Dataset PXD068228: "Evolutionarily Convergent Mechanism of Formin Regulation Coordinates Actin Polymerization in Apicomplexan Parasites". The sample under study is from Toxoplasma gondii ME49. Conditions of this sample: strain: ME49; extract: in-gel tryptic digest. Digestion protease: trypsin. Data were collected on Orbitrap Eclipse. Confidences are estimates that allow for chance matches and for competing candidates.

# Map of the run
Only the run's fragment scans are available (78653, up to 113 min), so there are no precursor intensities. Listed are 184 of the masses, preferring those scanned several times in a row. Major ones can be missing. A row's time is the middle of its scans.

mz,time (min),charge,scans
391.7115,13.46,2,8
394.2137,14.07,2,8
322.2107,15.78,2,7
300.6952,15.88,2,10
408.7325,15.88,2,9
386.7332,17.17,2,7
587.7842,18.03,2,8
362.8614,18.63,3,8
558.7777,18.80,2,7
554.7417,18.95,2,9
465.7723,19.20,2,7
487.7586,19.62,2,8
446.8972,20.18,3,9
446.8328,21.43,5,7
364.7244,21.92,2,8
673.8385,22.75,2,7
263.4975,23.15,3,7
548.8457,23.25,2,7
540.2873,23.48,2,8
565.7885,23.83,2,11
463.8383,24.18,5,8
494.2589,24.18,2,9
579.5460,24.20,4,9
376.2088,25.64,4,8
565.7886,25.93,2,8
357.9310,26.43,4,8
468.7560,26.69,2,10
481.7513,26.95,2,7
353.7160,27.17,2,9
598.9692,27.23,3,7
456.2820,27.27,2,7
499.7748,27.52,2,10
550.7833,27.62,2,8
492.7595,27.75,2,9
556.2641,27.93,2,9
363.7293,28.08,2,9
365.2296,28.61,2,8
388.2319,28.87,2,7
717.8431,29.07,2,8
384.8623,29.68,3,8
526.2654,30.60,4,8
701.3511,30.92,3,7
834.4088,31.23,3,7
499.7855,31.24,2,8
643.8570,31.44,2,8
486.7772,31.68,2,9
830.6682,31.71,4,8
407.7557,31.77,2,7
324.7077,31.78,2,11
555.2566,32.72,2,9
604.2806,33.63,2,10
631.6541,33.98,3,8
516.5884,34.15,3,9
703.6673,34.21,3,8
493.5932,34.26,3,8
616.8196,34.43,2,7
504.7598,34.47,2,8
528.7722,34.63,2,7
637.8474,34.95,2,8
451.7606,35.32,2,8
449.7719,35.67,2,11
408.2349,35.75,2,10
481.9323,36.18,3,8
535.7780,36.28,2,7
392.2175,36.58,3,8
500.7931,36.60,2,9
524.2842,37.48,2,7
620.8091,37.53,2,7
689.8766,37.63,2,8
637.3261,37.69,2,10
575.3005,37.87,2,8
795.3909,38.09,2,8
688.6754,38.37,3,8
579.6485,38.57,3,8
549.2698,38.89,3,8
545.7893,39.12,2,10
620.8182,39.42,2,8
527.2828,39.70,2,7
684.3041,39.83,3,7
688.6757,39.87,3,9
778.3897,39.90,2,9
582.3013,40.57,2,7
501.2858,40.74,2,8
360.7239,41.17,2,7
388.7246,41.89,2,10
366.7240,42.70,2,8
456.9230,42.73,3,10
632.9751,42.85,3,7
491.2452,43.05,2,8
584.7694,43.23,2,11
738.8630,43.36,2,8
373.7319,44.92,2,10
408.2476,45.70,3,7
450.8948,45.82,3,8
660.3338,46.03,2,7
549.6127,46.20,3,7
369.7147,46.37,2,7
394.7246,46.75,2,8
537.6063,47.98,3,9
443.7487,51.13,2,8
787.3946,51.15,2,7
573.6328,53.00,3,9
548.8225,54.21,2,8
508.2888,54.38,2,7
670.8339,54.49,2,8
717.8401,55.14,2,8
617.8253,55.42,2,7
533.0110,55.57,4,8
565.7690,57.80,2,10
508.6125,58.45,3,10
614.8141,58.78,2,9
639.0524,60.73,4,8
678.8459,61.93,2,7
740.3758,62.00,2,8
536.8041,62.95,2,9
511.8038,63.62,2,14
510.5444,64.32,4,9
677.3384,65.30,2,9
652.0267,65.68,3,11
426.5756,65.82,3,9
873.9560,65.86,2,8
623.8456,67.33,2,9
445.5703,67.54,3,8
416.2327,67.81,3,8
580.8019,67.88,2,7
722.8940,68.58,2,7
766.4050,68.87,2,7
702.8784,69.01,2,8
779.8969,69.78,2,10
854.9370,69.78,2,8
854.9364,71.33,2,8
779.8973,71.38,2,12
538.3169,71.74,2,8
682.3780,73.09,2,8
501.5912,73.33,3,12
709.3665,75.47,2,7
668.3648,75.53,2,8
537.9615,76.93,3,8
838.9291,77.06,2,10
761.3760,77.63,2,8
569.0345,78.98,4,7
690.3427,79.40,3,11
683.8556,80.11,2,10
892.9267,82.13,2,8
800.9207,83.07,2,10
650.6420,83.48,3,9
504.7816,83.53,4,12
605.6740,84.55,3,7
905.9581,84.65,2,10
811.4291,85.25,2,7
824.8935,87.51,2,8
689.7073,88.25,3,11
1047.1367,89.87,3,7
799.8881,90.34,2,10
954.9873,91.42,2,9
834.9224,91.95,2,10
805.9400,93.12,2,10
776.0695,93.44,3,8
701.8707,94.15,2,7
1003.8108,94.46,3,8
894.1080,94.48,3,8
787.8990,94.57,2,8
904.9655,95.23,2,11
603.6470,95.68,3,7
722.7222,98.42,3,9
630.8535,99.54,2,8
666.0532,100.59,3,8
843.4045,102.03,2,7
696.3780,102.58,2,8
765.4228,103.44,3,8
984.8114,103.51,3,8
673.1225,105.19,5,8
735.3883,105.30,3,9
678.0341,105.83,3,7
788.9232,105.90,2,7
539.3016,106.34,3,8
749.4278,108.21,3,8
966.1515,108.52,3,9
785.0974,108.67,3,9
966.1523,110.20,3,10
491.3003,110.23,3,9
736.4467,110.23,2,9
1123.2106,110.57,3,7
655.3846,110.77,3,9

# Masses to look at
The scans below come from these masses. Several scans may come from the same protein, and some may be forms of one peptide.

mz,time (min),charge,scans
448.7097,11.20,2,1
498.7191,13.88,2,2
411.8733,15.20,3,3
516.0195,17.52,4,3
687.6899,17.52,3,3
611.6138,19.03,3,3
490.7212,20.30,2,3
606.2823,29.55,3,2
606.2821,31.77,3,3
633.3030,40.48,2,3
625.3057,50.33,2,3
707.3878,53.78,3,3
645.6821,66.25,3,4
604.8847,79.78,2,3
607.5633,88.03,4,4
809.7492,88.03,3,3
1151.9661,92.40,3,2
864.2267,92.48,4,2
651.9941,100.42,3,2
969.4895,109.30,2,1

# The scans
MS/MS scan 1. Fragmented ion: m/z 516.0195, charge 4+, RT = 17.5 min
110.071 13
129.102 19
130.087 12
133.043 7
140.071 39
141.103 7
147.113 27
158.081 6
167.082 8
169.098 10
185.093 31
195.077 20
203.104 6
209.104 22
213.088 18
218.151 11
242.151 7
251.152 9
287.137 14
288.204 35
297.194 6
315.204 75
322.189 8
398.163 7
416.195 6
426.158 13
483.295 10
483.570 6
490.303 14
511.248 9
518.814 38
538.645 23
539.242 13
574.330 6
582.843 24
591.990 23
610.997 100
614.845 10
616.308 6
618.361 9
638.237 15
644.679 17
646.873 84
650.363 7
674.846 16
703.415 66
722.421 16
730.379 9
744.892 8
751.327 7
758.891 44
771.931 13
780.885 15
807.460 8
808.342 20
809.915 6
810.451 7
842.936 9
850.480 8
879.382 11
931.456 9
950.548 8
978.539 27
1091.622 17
First choice: ETGC[+57.0215]AHLGAQGPK[+42.0470]AASPAPAK (0.85); alternatively something else (0.15)
From: RNA recognition motif-containing protein (TGME49_268200, A0A125YJ75)
Identified fragments: Imm-H 110.07, y1-H2O 129.10, y1-NH3 130.09, Imm-C(cam) 133.04, int(PA-CO) 141.10, y1 147.11, int(SP-H2O) 167.08, int(PA) 169.10, int(SP) 185.09, a2 203.10, int(AH) 209.10, b2-H2O 213.09, y2 218.15, y5++ 242.15, int(HL) 251.15, y3-H2O 297.19, y3 315.20, int(AHL) 322.19, int(GC[+57.0215]AH) 426.16, y5 483.30, y10++ 490.30, y11++ 518.81, y17+++ 538.65, y12-NH3++ 574.33, y12++ 582.84, y18+++ 591.99, y19+++ 611.00, y13++ 618.36, b6-H2O 638.24, y20+++ 644.68, y14++ 646.87, y15++ 703.42, b7-H2O 751.33, b16-H2O++ 780.89, y17++ 807.46, b8-H2O 808.34, b9-H2O 879.38

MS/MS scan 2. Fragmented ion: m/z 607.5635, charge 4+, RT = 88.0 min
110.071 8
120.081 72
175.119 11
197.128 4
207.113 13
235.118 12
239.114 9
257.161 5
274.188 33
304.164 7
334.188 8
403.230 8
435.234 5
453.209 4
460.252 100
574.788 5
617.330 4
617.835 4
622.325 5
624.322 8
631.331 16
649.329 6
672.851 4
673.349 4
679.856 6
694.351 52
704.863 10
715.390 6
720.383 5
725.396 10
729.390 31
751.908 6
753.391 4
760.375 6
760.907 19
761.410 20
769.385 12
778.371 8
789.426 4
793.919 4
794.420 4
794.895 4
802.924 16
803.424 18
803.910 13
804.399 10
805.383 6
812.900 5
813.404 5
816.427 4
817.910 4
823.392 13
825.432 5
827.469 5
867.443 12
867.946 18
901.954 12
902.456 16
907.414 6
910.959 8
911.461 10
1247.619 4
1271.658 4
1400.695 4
First choice: VPHTVDEEALRPIFESFGEVR (0.99)
From: RNA recognition motif-containing protein (TGME49_268200, A0A125YJ75)
Identified fragments: Imm-H 110.07, Imm-F 120.08, y1 175.12, b2 197.13, int(PH) 235.12, int(HT) 239.11, y2-NH3 257.16, y2 274.19, y5++ 304.16, b3 334.19, y3 403.23, b4 435.23, int(HTVD) 453.21, y4 460.25, b11++ 624.32, b6 649.33, b12++ 672.85, b12++ M+1 673.35, y6 694.35, b13-H2O++ 720.38, y12++ 725.40, b13++ 729.39, y13-H2O++ 751.91, y13++ 760.91, y13++ M+1 761.41, b7 778.37, b14-H2O++ 793.92, b14-H2O++ M+1 794.42, b14++ 802.92, b14++ M+1 803.42, y7-H2O 805.38, y14-H2O++ 816.43, y7 823.39, y14++ 825.43, b15++ 867.44, b15++ M+1 867.95, b16-H2O++ 901.95, b16-NH3++ 902.46, b8 907.41, b16++ 910.96, b16++ M+1 911.46

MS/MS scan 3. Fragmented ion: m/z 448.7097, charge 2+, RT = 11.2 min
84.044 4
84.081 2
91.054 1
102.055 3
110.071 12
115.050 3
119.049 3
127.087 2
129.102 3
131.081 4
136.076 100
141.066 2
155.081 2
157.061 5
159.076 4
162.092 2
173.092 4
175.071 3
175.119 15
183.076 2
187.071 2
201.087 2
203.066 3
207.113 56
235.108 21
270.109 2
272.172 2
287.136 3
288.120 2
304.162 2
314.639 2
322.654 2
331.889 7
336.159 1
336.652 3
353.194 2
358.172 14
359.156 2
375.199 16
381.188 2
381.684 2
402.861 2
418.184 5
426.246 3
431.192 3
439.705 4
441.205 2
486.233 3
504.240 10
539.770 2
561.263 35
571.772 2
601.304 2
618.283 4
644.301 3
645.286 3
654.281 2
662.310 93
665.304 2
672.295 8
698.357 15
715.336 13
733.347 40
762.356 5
First choice: YATGEAER (0.99)
From: RNA recognition motif-containing protein (TGME49_268200, A0A125YJ75)
Identified fragments: Imm-E-H2O 84.04, Imm-E 102.06, int(TG-CO) 131.08, Imm-Y 136.08, int(TG-H2O) 141.07, int(AT-H2O) 155.08, int(TG) 159.08, int(AT) 173.09, y1 175.12, int(EA-H2O) 183.08, int(GE) 187.07, int(EA) 201.09, a2 207.11, b2 235.11, int(TGE-H2O) 270.11, y2-NH3 287.14, int(TGE) 288.12, y2 304.16, y6-H2O++ 322.65, b3 336.16, y3-NH3 358.17, int(ATGE) 359.16, y3 375.20, prec-H2O++ 439.71, y4-H2O 486.23, y4 504.24, y5 561.26, y6-H2O 644.30, y6-NH3 645.29, y6 662.31, y7-H2O 715.34, y7 733.35

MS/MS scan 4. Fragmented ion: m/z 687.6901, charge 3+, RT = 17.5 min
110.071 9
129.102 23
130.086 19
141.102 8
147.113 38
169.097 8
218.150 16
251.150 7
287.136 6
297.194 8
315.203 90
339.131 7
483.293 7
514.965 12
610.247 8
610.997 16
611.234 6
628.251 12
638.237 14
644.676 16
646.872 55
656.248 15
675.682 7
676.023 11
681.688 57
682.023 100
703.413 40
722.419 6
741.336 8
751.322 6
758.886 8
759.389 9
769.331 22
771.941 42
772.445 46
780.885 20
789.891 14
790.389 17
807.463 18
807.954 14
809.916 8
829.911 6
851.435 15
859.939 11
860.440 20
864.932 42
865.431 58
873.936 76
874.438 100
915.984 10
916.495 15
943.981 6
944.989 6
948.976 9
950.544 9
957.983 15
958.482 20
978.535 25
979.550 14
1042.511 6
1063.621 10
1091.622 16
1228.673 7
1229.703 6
First choice: ETGC[+57.0215]AHLGAQGPK[+42.0470]AASPAPAK (0.35); alternatively something else (0.65)
From: RNA recognition motif-containing protein (TGME49_268200, A0A125YJ75), if the peptide is right
Identified fragments: Imm-H 110.07, y1-H2O 129.10, y1-NH3 130.09, int(PA-CO) 141.10, y1 147.11, int(PA) 169.10, y2 218.15, int(HL) 251.15, y3-H2O 297.19, y3 315.20, y5 483.29, y19+++ 611.00, a6 628.25, b6-H2O 638.24, y20+++ 644.68, y14++ 646.87, b6 656.25, prec-H2O+++ 681.69, prec-NH3+++ 682.02, y15++ 703.41, a7 741.34, b7-H2O 751.32, b7 769.33, y16++ 771.94, y16++ M+1 772.45, b16-H2O++ 780.89, b16++ 789.89, b16++ M+1 790.39, y17++ 807.46, b17-NH3++ 829.91, b18-H2O++ 864.93, b18-NH3++ 865.43, b18++ 873.94, b18++ M+1 874.44, y19++ 915.98, b20-H2O++ 948.98, b20++ 957.98, b20++ M+1 958.48

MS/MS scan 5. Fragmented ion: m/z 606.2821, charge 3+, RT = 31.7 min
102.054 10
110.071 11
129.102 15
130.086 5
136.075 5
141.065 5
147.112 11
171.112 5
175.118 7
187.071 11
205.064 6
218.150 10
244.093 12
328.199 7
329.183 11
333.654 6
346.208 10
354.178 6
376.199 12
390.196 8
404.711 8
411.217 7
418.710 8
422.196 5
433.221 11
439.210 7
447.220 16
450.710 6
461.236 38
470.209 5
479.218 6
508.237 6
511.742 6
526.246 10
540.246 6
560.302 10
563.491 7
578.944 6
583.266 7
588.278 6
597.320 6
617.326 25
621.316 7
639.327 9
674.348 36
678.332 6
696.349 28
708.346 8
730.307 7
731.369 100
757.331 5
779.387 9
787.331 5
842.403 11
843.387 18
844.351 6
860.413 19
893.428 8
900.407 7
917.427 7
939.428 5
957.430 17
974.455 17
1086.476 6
First choice: LGMHSLGM[+15.9949]GGEGGGVDQAK (0.99)
From: RNA recognition motif-containing protein (TGME49_268200, A0A125YJ75)
Identified fragments: Imm-E 102.05, Imm-H 110.07, y1-H2O 129.10, y1-NH3 130.09, y1 147.11, b2 171.11, int(GE) 187.07, int(GM[+15.9949]) 205.06, y2 218.15, int(DQ) 244.09, y3-H2O 328.20, y3-NH3 329.18, y3 346.21, a4 411.22, b8++ 422.20, b4 439.21, b9++ 450.71, y4 461.24, b10-H2O++ 470.21, b10++ 479.22, b5-H2O 508.24, b5 526.25, y5 560.30, y6 617.33, b6-H2O 621.32, b6 639.33, y7 674.35, b7 696.35, y8 731.37, b8-CH4SO 779.39, y9-H2O 842.40, b8 843.39, y9 860.41, b10-CH4SO 893.43, b9 900.41, y10 917.43, b10-H2O 939.43, b10 957.43, y11 974.46, b11 1086.48

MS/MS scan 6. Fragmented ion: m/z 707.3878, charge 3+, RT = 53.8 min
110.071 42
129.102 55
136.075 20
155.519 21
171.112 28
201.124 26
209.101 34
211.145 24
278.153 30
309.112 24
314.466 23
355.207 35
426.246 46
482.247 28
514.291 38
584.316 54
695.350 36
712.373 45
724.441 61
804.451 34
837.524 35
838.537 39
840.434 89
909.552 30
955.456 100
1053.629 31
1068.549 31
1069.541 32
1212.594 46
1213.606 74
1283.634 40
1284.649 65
First choice: GKGLASPLLAGSLDGAQASAHAK (0.99)
From: RNA recognition motif-containing protein (TGME49_268200, A0A125YJ75)
Identified fragments: Imm-H 110.07, y1-H2O 129.10, int(GL) 171.11, y2-NH3 201.12, int(PL) 211.15, y3 355.21, y4 426.25, b6 514.29, y6 584.32, y7-NH3 695.35, y7 712.37, b8 724.44, b18++ 804.45, b9 837.52, y9 840.43, y10 955.46, y11 1068.55, y13 1212.59, y14 1283.63

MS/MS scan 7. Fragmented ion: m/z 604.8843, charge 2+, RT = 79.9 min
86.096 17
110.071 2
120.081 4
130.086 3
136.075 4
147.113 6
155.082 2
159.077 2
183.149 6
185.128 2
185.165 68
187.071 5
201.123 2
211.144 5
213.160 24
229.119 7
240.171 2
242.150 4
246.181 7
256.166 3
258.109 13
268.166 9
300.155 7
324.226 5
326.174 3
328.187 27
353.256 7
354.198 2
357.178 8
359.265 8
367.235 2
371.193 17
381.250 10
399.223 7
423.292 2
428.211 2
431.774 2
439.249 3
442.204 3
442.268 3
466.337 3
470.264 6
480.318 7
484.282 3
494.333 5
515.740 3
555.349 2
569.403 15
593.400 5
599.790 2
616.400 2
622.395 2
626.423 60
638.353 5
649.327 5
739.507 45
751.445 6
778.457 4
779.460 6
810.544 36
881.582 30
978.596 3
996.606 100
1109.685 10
First choice: VLDAALGPIIVK (0.99)
From: RNA recognition motif-containing protein (TGME49_268200, A0A125YJ75)
Identified fragments: Imm-L/I 86.10, y1-NH3 130.09, y1 147.11, int(GP) 155.08, int(DA-CO) 159.08, int(PI-CO) 183.15, int(AL) 185.13, a2 185.17, int(DA) 187.07, int(LD-CO) 201.12, int(PI) 211.14, b2 213.16, int(LD) 229.12, int(ALG) 242.15, y2 246.18, int(AAL) 256.17, int(DAA) 258.11, int(LGP) 268.17, int(LDA) 300.16, int(PII) 324.23, b3 328.19, y3 359.27, int(LDAA) 371.19, int(LGPI) 381.25, b4 399.22, a5 442.27, b5 470.26, y11++ 555.35, y5 569.40, y6 626.42, y7 739.51, y8 810.54, y9 881.58, y10-H2O 978.60, y10 996.61, y11 1109.69

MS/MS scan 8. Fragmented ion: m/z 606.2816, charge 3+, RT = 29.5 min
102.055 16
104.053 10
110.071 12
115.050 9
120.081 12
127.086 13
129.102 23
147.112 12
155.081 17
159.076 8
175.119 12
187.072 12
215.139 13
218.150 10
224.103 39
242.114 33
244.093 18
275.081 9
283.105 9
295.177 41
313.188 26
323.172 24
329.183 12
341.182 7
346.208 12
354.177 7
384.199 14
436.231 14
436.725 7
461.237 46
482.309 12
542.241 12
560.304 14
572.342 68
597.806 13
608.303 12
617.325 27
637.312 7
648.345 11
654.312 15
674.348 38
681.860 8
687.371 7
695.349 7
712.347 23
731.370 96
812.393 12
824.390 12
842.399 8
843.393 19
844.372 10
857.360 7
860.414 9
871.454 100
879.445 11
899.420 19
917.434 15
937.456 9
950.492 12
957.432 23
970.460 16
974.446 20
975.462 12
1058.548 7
Same precursor as scan 5, but 2 min earlier. A modification may sit on another residue here, which would move the fragments between the two sites. The peaks in common include that scan's y4, y5, y6, y7, y8, y9, y10 and y11.
First choice: LGM[+15.9949]HSLGMGGEGGGVDQAK (0.99)
From: RNA recognition motif-containing protein (TGME49_268200, A0A125YJ75)
Identified fragments: Imm-E 102.06, Imm-M 104.05, Imm-H 110.07, y1-H2O 129.10, y1 147.11, y2 218.15, int(GGE) 244.09, y3-NH3 329.18, y3 346.21, y4 461.24, b5 542.24, y5 560.30, y6 617.33, b6-H2O 637.31, b7-CH4SO 648.35, y7 674.35, b7 712.35, y8 731.37, y9-H2O 842.40, b8 843.39, y9 860.41, y10-H2O 899.42, y10 917.43, b10 957.43, y11 974.45
Looks chimeric with: GPSVPSDPGTVAK/2 at m/z 606.32, with b2 155.08, b3 242.11, b4 341.18, y6 572.34, y7 687.37, y9 871.45

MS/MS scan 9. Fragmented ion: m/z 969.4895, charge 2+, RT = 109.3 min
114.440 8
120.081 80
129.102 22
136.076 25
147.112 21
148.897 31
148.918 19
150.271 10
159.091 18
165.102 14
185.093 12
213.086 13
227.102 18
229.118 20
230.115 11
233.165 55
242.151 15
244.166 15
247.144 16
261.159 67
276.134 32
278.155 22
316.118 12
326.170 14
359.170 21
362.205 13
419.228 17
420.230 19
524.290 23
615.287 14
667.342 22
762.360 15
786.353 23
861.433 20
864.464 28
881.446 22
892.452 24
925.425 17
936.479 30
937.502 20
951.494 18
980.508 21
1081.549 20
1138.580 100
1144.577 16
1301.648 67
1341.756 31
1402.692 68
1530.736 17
First choice: LFFQTYGTVEEVFVMK (0.99)
From: RNA recognition motif-containing protein (TGME49_268200, A0A125YJ75)
Identified fragments: Imm-F 120.08, y1-H2O 129.10, Imm-Y 136.08, y1 147.11, int(VE) 229.12, int(QT) 230.12, a2 233.17, int(VF) 247.14, b2 261.16, int(FQ) 276.13, y2 278.16, y4 524.29, y7 881.45, y8 980.51, y9 1081.55, y10 1138.58, y11 1301.65, y12 1402.69, y13 1530.74

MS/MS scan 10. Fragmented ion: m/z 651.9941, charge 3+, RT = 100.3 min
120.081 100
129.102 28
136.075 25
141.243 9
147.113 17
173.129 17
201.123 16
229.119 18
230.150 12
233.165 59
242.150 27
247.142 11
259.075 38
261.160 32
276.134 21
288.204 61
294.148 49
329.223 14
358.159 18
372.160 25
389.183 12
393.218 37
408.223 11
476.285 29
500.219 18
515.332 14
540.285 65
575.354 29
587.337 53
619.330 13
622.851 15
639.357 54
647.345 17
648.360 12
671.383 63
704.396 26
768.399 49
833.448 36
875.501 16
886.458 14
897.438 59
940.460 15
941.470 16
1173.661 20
Against scan 9, the neutral mass is about 16.00 Da heavier. Shared peaks include scan 9's b2 and y1. Moved by the same mass: that scan's y2 to 294.15, y4 to 540.29, y7 to 897.44.
First choice: LFFQTYGTVEEVFVM[+15.9949]K (0.99)
From: RNA recognition motif-containing protein (TGME49_268200, A0A125YJ75)
Identified fragments: Imm-F 120.08, y1-H2O 129.10, Imm-Y 136.08, y1 147.11, int(TV-CO) 173.13, int(TV) 201.12, int(VE) 229.12, y2-CH4SO 230.15, a2 233.17, int(VF) 247.14, b2 261.16, int(FQ) 276.13, y2 294.15, int(VEE) 358.16, y3 393.22, b3 408.22, y4-CH4SO 476.29, y4 540.29, y5-CH4SO 575.35, b5-H2O 619.33, y5 639.36, y6-CH4SO 704.40, y6 768.40, y7 897.44, b8-H2O 940.46, b8-H2O M+1 941.47

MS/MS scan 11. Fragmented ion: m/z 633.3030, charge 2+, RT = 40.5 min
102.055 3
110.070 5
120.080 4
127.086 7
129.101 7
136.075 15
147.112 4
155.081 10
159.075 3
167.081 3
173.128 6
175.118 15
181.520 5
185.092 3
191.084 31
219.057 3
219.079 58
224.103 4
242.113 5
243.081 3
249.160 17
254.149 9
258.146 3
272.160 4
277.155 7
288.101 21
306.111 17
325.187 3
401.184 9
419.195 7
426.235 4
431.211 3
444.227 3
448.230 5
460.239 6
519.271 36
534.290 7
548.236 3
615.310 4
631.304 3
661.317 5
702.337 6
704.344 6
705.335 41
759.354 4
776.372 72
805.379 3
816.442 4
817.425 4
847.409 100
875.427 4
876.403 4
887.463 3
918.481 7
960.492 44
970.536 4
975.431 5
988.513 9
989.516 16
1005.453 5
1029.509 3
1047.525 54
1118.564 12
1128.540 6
First choice: M[+15.9949]ASLAAADAC[+57.0215]IR (0.99)
From: RNA recognition motif-containing protein (TGME49_268200, A0A125YJ75)
Identified fragments: b2-CH4SO 155.08, int(AS) 159.08, y1 175.12, a2 191.08, b2 219.08, b3-CH4SO 242.11, int(ASL-H2O) 254.15, int(ASL) 272.16, b3-H2O 288.10, b3 306.11, b4-H2O 401.18, b4 419.20, b5-CH4SO 426.24, y3-NH3 431.21, y3 448.23, y4 519.27, y6 705.34, y7 776.37, y8 847.41, y9 960.49, y10-H2O 1029.51, y10 1047.53, y11 1118.56

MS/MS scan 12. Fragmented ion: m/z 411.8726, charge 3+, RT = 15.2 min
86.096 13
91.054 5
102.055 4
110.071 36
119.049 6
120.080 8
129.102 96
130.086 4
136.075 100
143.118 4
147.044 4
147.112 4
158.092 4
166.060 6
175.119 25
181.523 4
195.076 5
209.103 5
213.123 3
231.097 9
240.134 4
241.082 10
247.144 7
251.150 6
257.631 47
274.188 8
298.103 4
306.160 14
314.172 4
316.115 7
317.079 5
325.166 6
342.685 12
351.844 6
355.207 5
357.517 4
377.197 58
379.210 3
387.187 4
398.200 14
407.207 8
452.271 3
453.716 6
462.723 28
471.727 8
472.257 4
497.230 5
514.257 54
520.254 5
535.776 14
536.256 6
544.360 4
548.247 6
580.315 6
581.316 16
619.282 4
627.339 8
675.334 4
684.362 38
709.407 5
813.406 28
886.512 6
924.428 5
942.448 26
First choice: YKEEGLHAMR (0.99)
From: RNA recognition motif-containing protein (TGME49_268200, A0A125YJ75)
Identified fragments: Imm-L/I 86.10, Imm-E 102.06, Imm-H 110.07, Imm-Y 136.08, y1-NH3 158.09, y1 175.12, int(HA) 209.10, int(LH) 251.15, y4++ 257.63, int(EEG-H2O) 298.10, y2 306.16, y5++ 314.17, int(EEG) 316.12, y6++ 342.69, y9+++ 357.52, y3 377.20, int(GLHA) 379.21, int(KEE) 387.19, y7-H2O++ 398.20, y7++ 407.21, y8-H2O++ 462.72, y8++ 471.73, y4-NH3 497.23, y4 514.26, y9++ 535.78, y5 627.34, y6 684.36, y7 813.41, y8-H2O 924.43, y8 942.45

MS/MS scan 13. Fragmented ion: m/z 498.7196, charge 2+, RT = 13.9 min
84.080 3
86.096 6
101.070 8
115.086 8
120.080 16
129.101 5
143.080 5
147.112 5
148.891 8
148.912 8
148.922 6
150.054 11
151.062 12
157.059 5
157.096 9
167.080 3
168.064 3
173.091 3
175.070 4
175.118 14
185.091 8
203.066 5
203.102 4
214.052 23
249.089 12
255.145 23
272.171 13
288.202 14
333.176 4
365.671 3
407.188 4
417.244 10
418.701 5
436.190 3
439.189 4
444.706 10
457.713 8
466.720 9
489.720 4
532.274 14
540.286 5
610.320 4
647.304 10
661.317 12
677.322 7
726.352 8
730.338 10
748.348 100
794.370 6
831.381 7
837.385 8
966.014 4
First choice: TM[+15.9949]SEDELR (0.99)
From: RNA recognition motif-containing protein (TGME49_268200, A0A125YJ75)
Identified fragments: Imm-L/I 86.10, y1 175.12, b2-CH4SO 185.09, b2 249.09, y2 288.20, y6-H2O++ 365.67, y3 417.24, y7-H2O++ 439.19, prec-CH4SO++ 466.72, prec-H2O++ 489.72, y4 532.27, y5 661.32, y6-H2O 730.34, y6 748.35, y7-CH4SO 831.38

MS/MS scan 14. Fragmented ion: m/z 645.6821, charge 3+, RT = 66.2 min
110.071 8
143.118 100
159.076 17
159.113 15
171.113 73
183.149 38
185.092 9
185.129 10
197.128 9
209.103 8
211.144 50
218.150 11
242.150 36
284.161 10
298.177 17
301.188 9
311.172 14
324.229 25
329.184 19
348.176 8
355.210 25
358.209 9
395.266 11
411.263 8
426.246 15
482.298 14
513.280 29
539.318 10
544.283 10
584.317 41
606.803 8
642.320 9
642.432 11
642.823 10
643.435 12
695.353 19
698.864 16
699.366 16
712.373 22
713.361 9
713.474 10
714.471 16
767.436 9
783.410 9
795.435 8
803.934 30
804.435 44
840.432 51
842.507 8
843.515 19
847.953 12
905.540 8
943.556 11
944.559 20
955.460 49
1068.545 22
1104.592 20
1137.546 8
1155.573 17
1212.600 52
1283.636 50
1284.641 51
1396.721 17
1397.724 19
Relative to scan 6, this peptide measures about 185.12 Da lighter. The peaks in common include that scan's y4, y6, y7, y9, y10, y11, y13 and y14. Shifted by that mass: that scan's b8 to 539.32 (b6 here).
First choice: GLASPLLAGSLDGAQASAHAK (0.99)
From: RNA recognition motif-containing protein (TGME49_268200, A0A125YJ75)
Identified fragments: Imm-H 110.07, a2 143.12, int(AS) 159.08, b2 171.11, int(PL-CO) 183.15, int(SP) 185.09, int(LA) 185.13, int(AH) 209.10, int(PL) 211.14, y2 218.15, b3 242.15, int(SPL) 298.18, a4 301.19, b4-H2O 311.17, int(PLL) 324.23, b4 329.18, y7-NH3++ 348.18, y3 355.21, int(PLLA) 395.27, int(SPLL) 411.26, y4 426.25, y5 513.28, b6 539.32, y6 584.32, y13++ 606.80, y14++ 642.32, y14++ M+1 642.82, y7-NH3 695.35, y15++ 698.86, y15++ M+1 699.37, y7 712.37, y8 783.41, y17++ 803.93, y17++ M+1 804.44, y9 840.43, y10 955.46, y11 1068.55, y12 1155.57, y13 1212.60, y14 1283.64, y14 M+1 1284.64, y15 1396.72, y15 M+1 1397.72
Looks chimeric with: SVC[+57.0215]TEAGILAIR/2 at m/z 645.35, with y6 642.43, y7 713.47, y8 842.51, y9 943.56

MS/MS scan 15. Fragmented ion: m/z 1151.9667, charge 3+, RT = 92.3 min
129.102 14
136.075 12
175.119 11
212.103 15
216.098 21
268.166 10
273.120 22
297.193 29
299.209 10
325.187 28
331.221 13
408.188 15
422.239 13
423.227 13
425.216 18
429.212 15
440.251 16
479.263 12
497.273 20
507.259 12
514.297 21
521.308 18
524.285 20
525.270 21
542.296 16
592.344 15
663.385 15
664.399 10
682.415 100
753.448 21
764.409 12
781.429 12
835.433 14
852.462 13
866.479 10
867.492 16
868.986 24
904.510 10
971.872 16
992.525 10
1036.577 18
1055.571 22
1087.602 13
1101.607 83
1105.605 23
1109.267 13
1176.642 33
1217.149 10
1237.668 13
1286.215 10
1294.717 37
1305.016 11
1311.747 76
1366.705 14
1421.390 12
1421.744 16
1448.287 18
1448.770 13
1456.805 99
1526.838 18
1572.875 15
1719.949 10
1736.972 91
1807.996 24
First choice: GVSQGLPGGLPVAATNNLAPLSQPLPHNAPPVEIK (0.90)
From: RNA recognition motif-containing protein (TGME49_268200, A0A125YJ75)
Identified fragments: a2 129.10, int(PGG) 212.10, int(SQ) 216.10, int(GLP) 268.17, int(SQG) 273.12, int(GLPG) 325.19, int(PGGLP) 422.24, int(PPVE) 423.23, b5 429.21, int(PVAAT) 440.25, a6 514.30, int(PGGLPV) 521.31, b6-H2O 524.29, b6-NH3 525.27, b6 542.30, y6-H2O 664.40, y6 682.42, y7 753.45, b10 866.48, y8 867.49, y16++ 868.99, y17++ 904.51, y10 1101.61, y24-NH3++ 1237.67, y25-NH3++ 1286.22, y25++ 1294.72, y12 1311.75, y29-NH3++ 1448.29, y29++ 1456.81, y14 1526.84, y16-NH3 1719.95, y16 1736.97, y17 1808.00

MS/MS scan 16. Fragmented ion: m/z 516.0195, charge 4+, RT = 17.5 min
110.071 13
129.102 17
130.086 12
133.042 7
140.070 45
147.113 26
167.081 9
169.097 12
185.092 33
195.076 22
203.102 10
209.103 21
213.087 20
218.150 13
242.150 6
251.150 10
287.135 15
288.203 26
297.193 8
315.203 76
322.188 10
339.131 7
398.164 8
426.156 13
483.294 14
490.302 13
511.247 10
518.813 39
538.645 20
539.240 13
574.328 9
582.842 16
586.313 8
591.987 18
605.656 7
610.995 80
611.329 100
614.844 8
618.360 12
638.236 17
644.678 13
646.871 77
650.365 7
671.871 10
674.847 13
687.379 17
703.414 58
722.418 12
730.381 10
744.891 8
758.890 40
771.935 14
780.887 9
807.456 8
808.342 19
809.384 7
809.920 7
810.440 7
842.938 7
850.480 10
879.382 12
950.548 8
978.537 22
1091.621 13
The same precursor as scan 1 and at about the same time. Shared peaks include that scan's y13++, y14++, y15++, y17++, y17+++, y18+++, y19+++ and y20+++.
First choice: ETGC[+57.0215]AHLGAQGPK[+42.0470]AASPAPAK (0.85); alternatively something else (0.15)
From: RNA recognition motif-containing protein (TGME49_268200, A0A125YJ75)
Identified fragments: Imm-H 110.07, y1-H2O 129.10, y1-NH3 130.09, Imm-C(cam) 133.04, y1 147.11, int(SP-H2O) 167.08, int(PA) 169.10, int(SP) 185.09, a2 203.10, int(AH) 209.10, b2-H2O 213.09, y2 218.15, y5++ 242.15, int(HL) 251.15, y3-H2O 297.19, y3 315.20, int(AHL) 322.19, int(GC[+57.0215]AH) 426.16, y5 483.29, y10++ 490.30, y11++ 518.81, y17+++ 538.65, y12-NH3++ 574.33, y12++ 582.84, y18+++ 591.99, y19+++ 611.00, y19+++ M+1 611.33, y13++ 618.36, b6-H2O 638.24, y20+++ 644.68, y14++ 646.87, y15++ 703.41, b16-H2O++ 780.89, y17++ 807.46, b8-H2O 808.34, b9-H2O 879.38

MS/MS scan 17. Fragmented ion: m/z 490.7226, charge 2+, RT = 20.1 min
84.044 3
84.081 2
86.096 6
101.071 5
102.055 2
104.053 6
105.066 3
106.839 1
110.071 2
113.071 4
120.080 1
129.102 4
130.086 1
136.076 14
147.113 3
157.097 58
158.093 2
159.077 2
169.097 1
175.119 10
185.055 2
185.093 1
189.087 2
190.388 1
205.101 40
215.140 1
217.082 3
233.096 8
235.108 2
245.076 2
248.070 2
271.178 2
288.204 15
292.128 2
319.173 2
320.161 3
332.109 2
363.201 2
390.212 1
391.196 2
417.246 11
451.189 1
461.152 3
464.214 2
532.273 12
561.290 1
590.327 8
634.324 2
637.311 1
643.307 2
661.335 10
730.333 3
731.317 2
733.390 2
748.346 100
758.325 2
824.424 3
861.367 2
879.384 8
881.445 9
Against scan 13, this peptide measures about 15.99 Da lighter. The peaks in common include that scan's y1, y2, y3, y4 and y6. Moved by the same mass: that scan's b2 to 233.10.
First choice: TMSEDELR (0.99)
From: RNA recognition motif-containing protein (TGME49_268200, A0A125YJ75)
Identified fragments: Imm-E-H2O 84.04, Imm-L/I 86.10, Imm-E 102.06, Imm-M 104.05, y1-NH3 158.09, y1 175.12, int(SE-CO) 189.09, a2 205.10, int(SE) 217.08, b2 233.10, int(ED) 245.08, y2-NH3 271.18, y2 288.20, int(SED) 332.11, y3 417.25, int(SEDE) 461.15, y4 532.27, y5-H2O 643.31, y6-H2O 730.33, y6-NH3 731.32, y6 748.35, y7 879.38

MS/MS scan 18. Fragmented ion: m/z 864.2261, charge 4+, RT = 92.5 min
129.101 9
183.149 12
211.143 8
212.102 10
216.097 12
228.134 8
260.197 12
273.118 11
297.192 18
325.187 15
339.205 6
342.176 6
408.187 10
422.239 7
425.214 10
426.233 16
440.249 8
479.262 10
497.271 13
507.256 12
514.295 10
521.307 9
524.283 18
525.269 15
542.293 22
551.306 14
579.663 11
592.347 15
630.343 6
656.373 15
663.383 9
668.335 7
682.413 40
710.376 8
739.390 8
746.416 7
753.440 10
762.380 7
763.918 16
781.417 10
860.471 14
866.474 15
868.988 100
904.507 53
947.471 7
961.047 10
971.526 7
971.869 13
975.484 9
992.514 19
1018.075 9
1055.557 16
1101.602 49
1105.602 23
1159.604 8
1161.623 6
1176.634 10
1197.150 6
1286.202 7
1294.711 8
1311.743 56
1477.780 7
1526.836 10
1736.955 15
The same neutral mass as scan 15, in a different charge state and at about the same time. Shared peaks include that scan's y6, y10, y12, y14, y16, y16++, y17++ and y25++.
First choice: GVSQGLPGGLPVAATNNLAPLSQPLPHNAPPVEIK (0.90)
From: RNA recognition motif-containing protein (TGME49_268200, A0A125YJ75)
Identified fragments: a2 129.10, int(LP-CO) 183.15, int(LP) 211.14, int(PGG) 212.10, int(SQ) 216.10, int(NL) 228.13, y2 260.20, int(SQG) 273.12, int(GLPG) 325.19, int(QPL) 339.21, int(NNL) 342.18, int(PGGLP) 422.24, int(PLSQ) 426.23, int(PVAAT) 440.25, a6 514.30, int(PGGLPV) 521.31, b6-H2O 524.28, b6-NH3 525.27, b6 542.29, y10++ 551.31, y16+++ 579.66, y12++ 656.37, y6 682.41, y14++ 763.92, y16-NH3++ 860.47, b10 866.47, y16++ 868.99, y17++ 904.51, y18++ 961.05, y29+++ 971.53, y29+++ M+1 971.87, y19++ 1018.08, y10 1101.60, y25-NH3++ 1286.20, y25++ 1294.71, y12 1311.74, y14 1526.84, y16 1736.96

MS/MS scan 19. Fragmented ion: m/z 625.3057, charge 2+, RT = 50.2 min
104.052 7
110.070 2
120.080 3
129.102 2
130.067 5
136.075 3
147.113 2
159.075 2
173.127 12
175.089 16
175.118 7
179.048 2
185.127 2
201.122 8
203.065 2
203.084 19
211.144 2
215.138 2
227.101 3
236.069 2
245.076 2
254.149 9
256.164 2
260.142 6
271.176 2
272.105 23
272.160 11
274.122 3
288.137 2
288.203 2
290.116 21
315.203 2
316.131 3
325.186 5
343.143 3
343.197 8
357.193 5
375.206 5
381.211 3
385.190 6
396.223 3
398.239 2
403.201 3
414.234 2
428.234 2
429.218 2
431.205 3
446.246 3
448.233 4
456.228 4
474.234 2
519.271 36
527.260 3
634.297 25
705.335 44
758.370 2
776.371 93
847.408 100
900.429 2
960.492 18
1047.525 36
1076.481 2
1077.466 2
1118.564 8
Compared with scan 11, the neutral mass is about 15.99 Da lighter. Recurring here: that scan's y3, y4, y6, y7, y8, y9, y10 and y11. Moved by the same mass: that scan's b2 to 203.08, b3 to 290.12, b4 to 403.20.
First choice: MASLAAADAC[+57.0215]IR (0.99)
From: RNA recognition motif-containing protein (TGME49_268200, A0A125YJ75)
Identified fragments: Imm-M 104.05, int(AS) 159.08, int(SL-CO) 173.13, a2 175.09, y1 175.12, int(LA) 185.13, int(SL) 201.12, b2 203.08, int(ASL-H2O) 254.15, int(LAA) 256.16, y2-NH3 271.18, b3-H2O 272.11, int(ASL) 272.16, int(C[+57.0215]I) 274.12, y2 288.20, b3 290.12, int(ASLA) 343.20, a4 375.21, b4-H2O 385.19, b4 403.20, y3-NH3 431.21, a5 446.25, y3 448.23, b5-H2O 456.23, b5 474.23, y4 519.27, b6-H2O 527.26, y5 634.30, y6 705.34, y7 776.37, y8 847.41, y9 960.49, y10 1047.53, y11 1118.56

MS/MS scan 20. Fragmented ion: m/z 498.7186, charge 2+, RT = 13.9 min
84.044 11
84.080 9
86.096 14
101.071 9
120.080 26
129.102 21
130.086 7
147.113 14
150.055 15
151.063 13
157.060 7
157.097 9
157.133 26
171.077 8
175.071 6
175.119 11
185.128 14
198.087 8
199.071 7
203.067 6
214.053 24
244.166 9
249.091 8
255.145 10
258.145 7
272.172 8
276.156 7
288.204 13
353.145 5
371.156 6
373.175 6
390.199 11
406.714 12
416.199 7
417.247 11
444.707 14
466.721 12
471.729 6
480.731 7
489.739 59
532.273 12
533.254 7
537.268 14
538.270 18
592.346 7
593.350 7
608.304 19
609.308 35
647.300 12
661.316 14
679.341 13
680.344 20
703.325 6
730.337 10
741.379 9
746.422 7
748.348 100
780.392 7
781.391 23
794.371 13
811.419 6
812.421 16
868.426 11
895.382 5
Same precursor as scan 13 and at about the same time. The peaks in common include scan 13's b2, y1, y2, y3, y4, y5 and y6.
First choice: TM[+15.9949]SEDELR (0.99)
From: RNA recognition motif-containing protein (TGME49_268200, A0A125YJ75)
Identified fragments: Imm-E-H2O 84.04, Imm-L/I 86.10, y1 175.12, b2 249.09, y2 288.20, y3 417.25, prec-CH4SO++ 466.72, y4 532.27, y5 661.32, y6-H2O 730.34, y6 748.35, y7 895.38
Looks chimeric with: QSTAAFNEK/2 at m/z 498.24, with y1 147.11, y2 276.16, y3 390.20, y4 537.27, y5 608.30, y6 679.34, y7 780.39

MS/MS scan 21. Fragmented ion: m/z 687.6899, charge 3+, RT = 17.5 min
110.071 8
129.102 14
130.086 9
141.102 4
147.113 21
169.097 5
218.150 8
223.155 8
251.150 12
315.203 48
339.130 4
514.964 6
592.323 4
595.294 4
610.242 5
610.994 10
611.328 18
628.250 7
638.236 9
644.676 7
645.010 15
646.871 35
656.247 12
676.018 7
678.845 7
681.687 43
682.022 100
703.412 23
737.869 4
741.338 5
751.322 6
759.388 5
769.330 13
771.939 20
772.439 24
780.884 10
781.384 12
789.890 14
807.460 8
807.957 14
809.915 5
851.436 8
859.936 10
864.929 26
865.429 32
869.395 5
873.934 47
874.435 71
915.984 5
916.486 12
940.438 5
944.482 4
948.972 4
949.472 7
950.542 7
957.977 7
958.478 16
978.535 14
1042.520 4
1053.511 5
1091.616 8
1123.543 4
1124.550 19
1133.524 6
First choice: ETGC[+57.0215]AHLGAQGPK[+42.0470]AASPAPAK (0.35); alternatively something else (0.65)
From: RNA recognition motif-containing protein (TGME49_268200, A0A125YJ75), if the peptide is right
Identified fragments: Imm-H 110.07, y1-H2O 129.10, y1-NH3 130.09, int(PA-CO) 141.10, y1 147.11, int(PA) 169.10, y2 218.15, int(HL-CO) 223.16, int(HL) 251.15, y3 315.20, y19+++ 610.99, y19+++ M+1 611.33, a6 628.25, b6-H2O 638.24, y20+++ 644.68, y20+++ M+1 645.01, y14++ 646.87, b6 656.25, prec-H2O+++ 681.69, prec-H2O+++ M+1 682.02, y15++ 703.41, a7 741.34, b7-H2O 751.32, b7 769.33, y16++ 771.94, y16++ M+1 772.44, b16-H2O++ 780.88, b16-H2O++ M+1 781.38, b16++ 789.89, y17++ 807.46, y17++ M+1 807.96, b18-H2O++ 864.93, b18-H2O++ M+1 865.43, b18++ 873.93, b18++ M+1 874.44, y19++ 915.98, b20-H2O++ 948.97, b20-NH3++ 949.47, b20++ 957.98, b20++ M+1 958.48

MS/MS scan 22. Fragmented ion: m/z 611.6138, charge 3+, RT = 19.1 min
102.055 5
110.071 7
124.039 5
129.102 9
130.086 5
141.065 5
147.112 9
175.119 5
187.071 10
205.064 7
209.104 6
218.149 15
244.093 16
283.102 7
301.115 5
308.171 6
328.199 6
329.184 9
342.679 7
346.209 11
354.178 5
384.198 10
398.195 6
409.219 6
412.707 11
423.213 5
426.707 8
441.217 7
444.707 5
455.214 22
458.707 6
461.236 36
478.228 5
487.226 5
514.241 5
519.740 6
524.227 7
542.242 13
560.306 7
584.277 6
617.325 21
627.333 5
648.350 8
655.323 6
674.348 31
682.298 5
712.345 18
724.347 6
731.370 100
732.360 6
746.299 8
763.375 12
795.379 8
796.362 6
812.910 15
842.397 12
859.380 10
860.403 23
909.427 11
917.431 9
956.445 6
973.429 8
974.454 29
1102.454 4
Compared with scan 5, this peptide measures about 16.00 Da heavier. Recurring here: scan 5's y4, y5, y6, y7, y8, y9, y10 and y11. Shifted by that mass: that scan's b4 to 455.21, b5 to 542.24, b6 to 655.32, b7 to 712.35, b8 to 859.38.
First choice: LGM[+15.9949]HSLGM[+15.9949]GGEGGGVDQAK (0.99)
From: RNA recognition motif-containing protein (TGME49_268200, A0A125YJ75)
Identified fragments: Imm-E 102.06, Imm-H 110.07, y1-H2O 129.10, y1-NH3 130.09, y1 147.11, int(GE) 187.07, int(GM[+15.9949]) 205.06, y2 218.15, int(DQ) 244.09, int(GGEG) 301.12, y3-H2O 328.20, y3-NH3 329.18, y3 346.21, b4 455.21, b9++ 458.71, y4 461.24, a5 514.24, b5-H2O 524.23, b5 542.24, y5 560.31, y6 617.33, a6 627.33, b7-CH4SO 648.35, b6 655.32, y7 674.35, b7 712.35, y8 731.37, b8-CH4SO 795.38, y9-H2O 842.40, b8 859.38, y9 860.40, b10-CH4SO 909.43, y10 917.43, y11-H2O 956.45, b10 973.43, y11 974.45, b11 1102.45

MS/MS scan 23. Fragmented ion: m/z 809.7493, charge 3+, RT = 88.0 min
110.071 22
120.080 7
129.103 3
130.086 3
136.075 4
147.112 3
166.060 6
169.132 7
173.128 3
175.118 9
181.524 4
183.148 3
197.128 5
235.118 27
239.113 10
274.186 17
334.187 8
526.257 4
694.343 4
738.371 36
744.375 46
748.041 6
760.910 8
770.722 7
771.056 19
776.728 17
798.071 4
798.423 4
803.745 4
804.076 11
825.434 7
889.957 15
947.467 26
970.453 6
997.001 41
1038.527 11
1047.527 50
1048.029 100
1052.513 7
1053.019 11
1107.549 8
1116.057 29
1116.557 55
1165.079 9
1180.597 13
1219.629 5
Same neutral mass as scan 2, at another charge and at about the same time. Shared peaks include scan 2's b2, b3, y1, y2, y6, y13++ and y14++.
First choice: VPHTVDEEALRPIFESFGEVR (0.99)
From: RNA recognition motif-containing protein (TGME49_268200, A0A125YJ75)
Identified fragments: Imm-H 110.07, Imm-F 120.08, a2 169.13, y1 175.12, b2 197.13, int(PH) 235.12, int(HT) 239.11, y2 274.19, b3 334.19, y6 694.34, y19+++ 744.38, y13++ 760.91, y20+++ 776.73, prec-H2O+++ 803.75, prec-NH3+++ 804.08, y14++ 825.43, y15++ 889.96, y16++ 947.47, y8 970.45, y17++ 997.00, y18-H2O++ 1038.53, y18++ 1047.53, y18++ M+1 1048.03, y19-NH3++ 1107.55, y19++ 1116.06, y19++ M+1 1116.56, y10 1180.60

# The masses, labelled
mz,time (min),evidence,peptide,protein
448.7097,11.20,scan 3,YATGEAER,RNA recognition motif-containing protein (A0A125YJ75)
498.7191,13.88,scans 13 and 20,TM[+15.9949]SEDELR,RNA recognition motif-containing protein (A0A125YJ75)
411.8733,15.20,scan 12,YKEEGLHAMR,RNA recognition motif-containing protein (A0A125YJ75)
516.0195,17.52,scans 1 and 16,ETGC[+57.0215]AHLGAQGPK[+42.0470]AASPAPAK,RNA recognition motif-containing protein (A0A125YJ75)
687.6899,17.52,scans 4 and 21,ETGC[+57.0215]AHLGAQGPK[+42.0470]AASPAPAK (only a guess),"RNA recognition motif-containing protein (A0A125YJ75), if the peptide is right"
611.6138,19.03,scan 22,LGM[+15.9949]HSLGM[+15.9949]GGEGGGVDQAK,RNA recognition motif-containing protein (A0A125YJ75)
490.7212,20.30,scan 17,TMSEDELR,RNA recognition motif-containing protein (A0A125YJ75)
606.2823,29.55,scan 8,LGM[+15.9949]HSLGMGGEGGGVDQAK,RNA recognition motif-containing protein (A0A125YJ75)
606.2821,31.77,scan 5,LGMHSLGM[+15.9949]GGEGGGVDQAK,RNA recognition motif-containing protein (A0A125YJ75)
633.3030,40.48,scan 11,M[+15.9949]ASLAAADAC[+57.0215]IR,RNA recognition motif-containing protein (A0A125YJ75)
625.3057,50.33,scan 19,MASLAAADAC[+57.0215]IR,RNA recognition motif-containing protein (A0A125YJ75)
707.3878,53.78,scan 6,GKGLASPLLAGSLDGAQASAHAK,RNA recognition motif-containing protein (A0A125YJ75)
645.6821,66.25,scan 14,GLASPLLAGSLDGAQASAHAK,RNA recognition motif-containing protein (A0A125YJ75)
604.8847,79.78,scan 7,VLDAALGPIIVK,RNA recognition motif-containing protein (A0A125YJ75)
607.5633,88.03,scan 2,VPHTVDEEALRPIFESFGEVR,RNA recognition motif-containing protein (A0A125YJ75)
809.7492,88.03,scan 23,VPHTVDEEALRPIFESFGEVR,RNA recognition motif-containing protein (A0A125YJ75)
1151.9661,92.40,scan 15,GVSQGLPGGLPVAATNNLAPLSQPLPHNAPPVEIK,RNA recognition motif-containing protein (A0A125YJ75)
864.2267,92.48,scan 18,GVSQGLPGGLPVAATNNLAPLSQPLPHNAPPVEIK,RNA recognition motif-containing protein (A0A125YJ75)
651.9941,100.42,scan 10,LFFQTYGTVEEVFVM[+15.9949]K,RNA recognition motif-containing protein (A0A125YJ75)
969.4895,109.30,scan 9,LFFQTYGTVEEVFVMK,RNA recognition motif-containing protein (A0A125YJ75)

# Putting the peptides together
- Scans 1, 2, 3, 5, 6, 7, 8, 9, 10, 11, 12, 13, 14, 15, 16, 17, 18, 19, 20, 22 and 23: 12 peptides of RNA recognition motif-containing protein (TGME49_268200, A0A125YJ75). These scans cover residues 21-64, 69-103, 109-129, 150-161, 168-206, 215-238 and 255-264 of its 648 residues. Scans 4 and 21 may belong here too.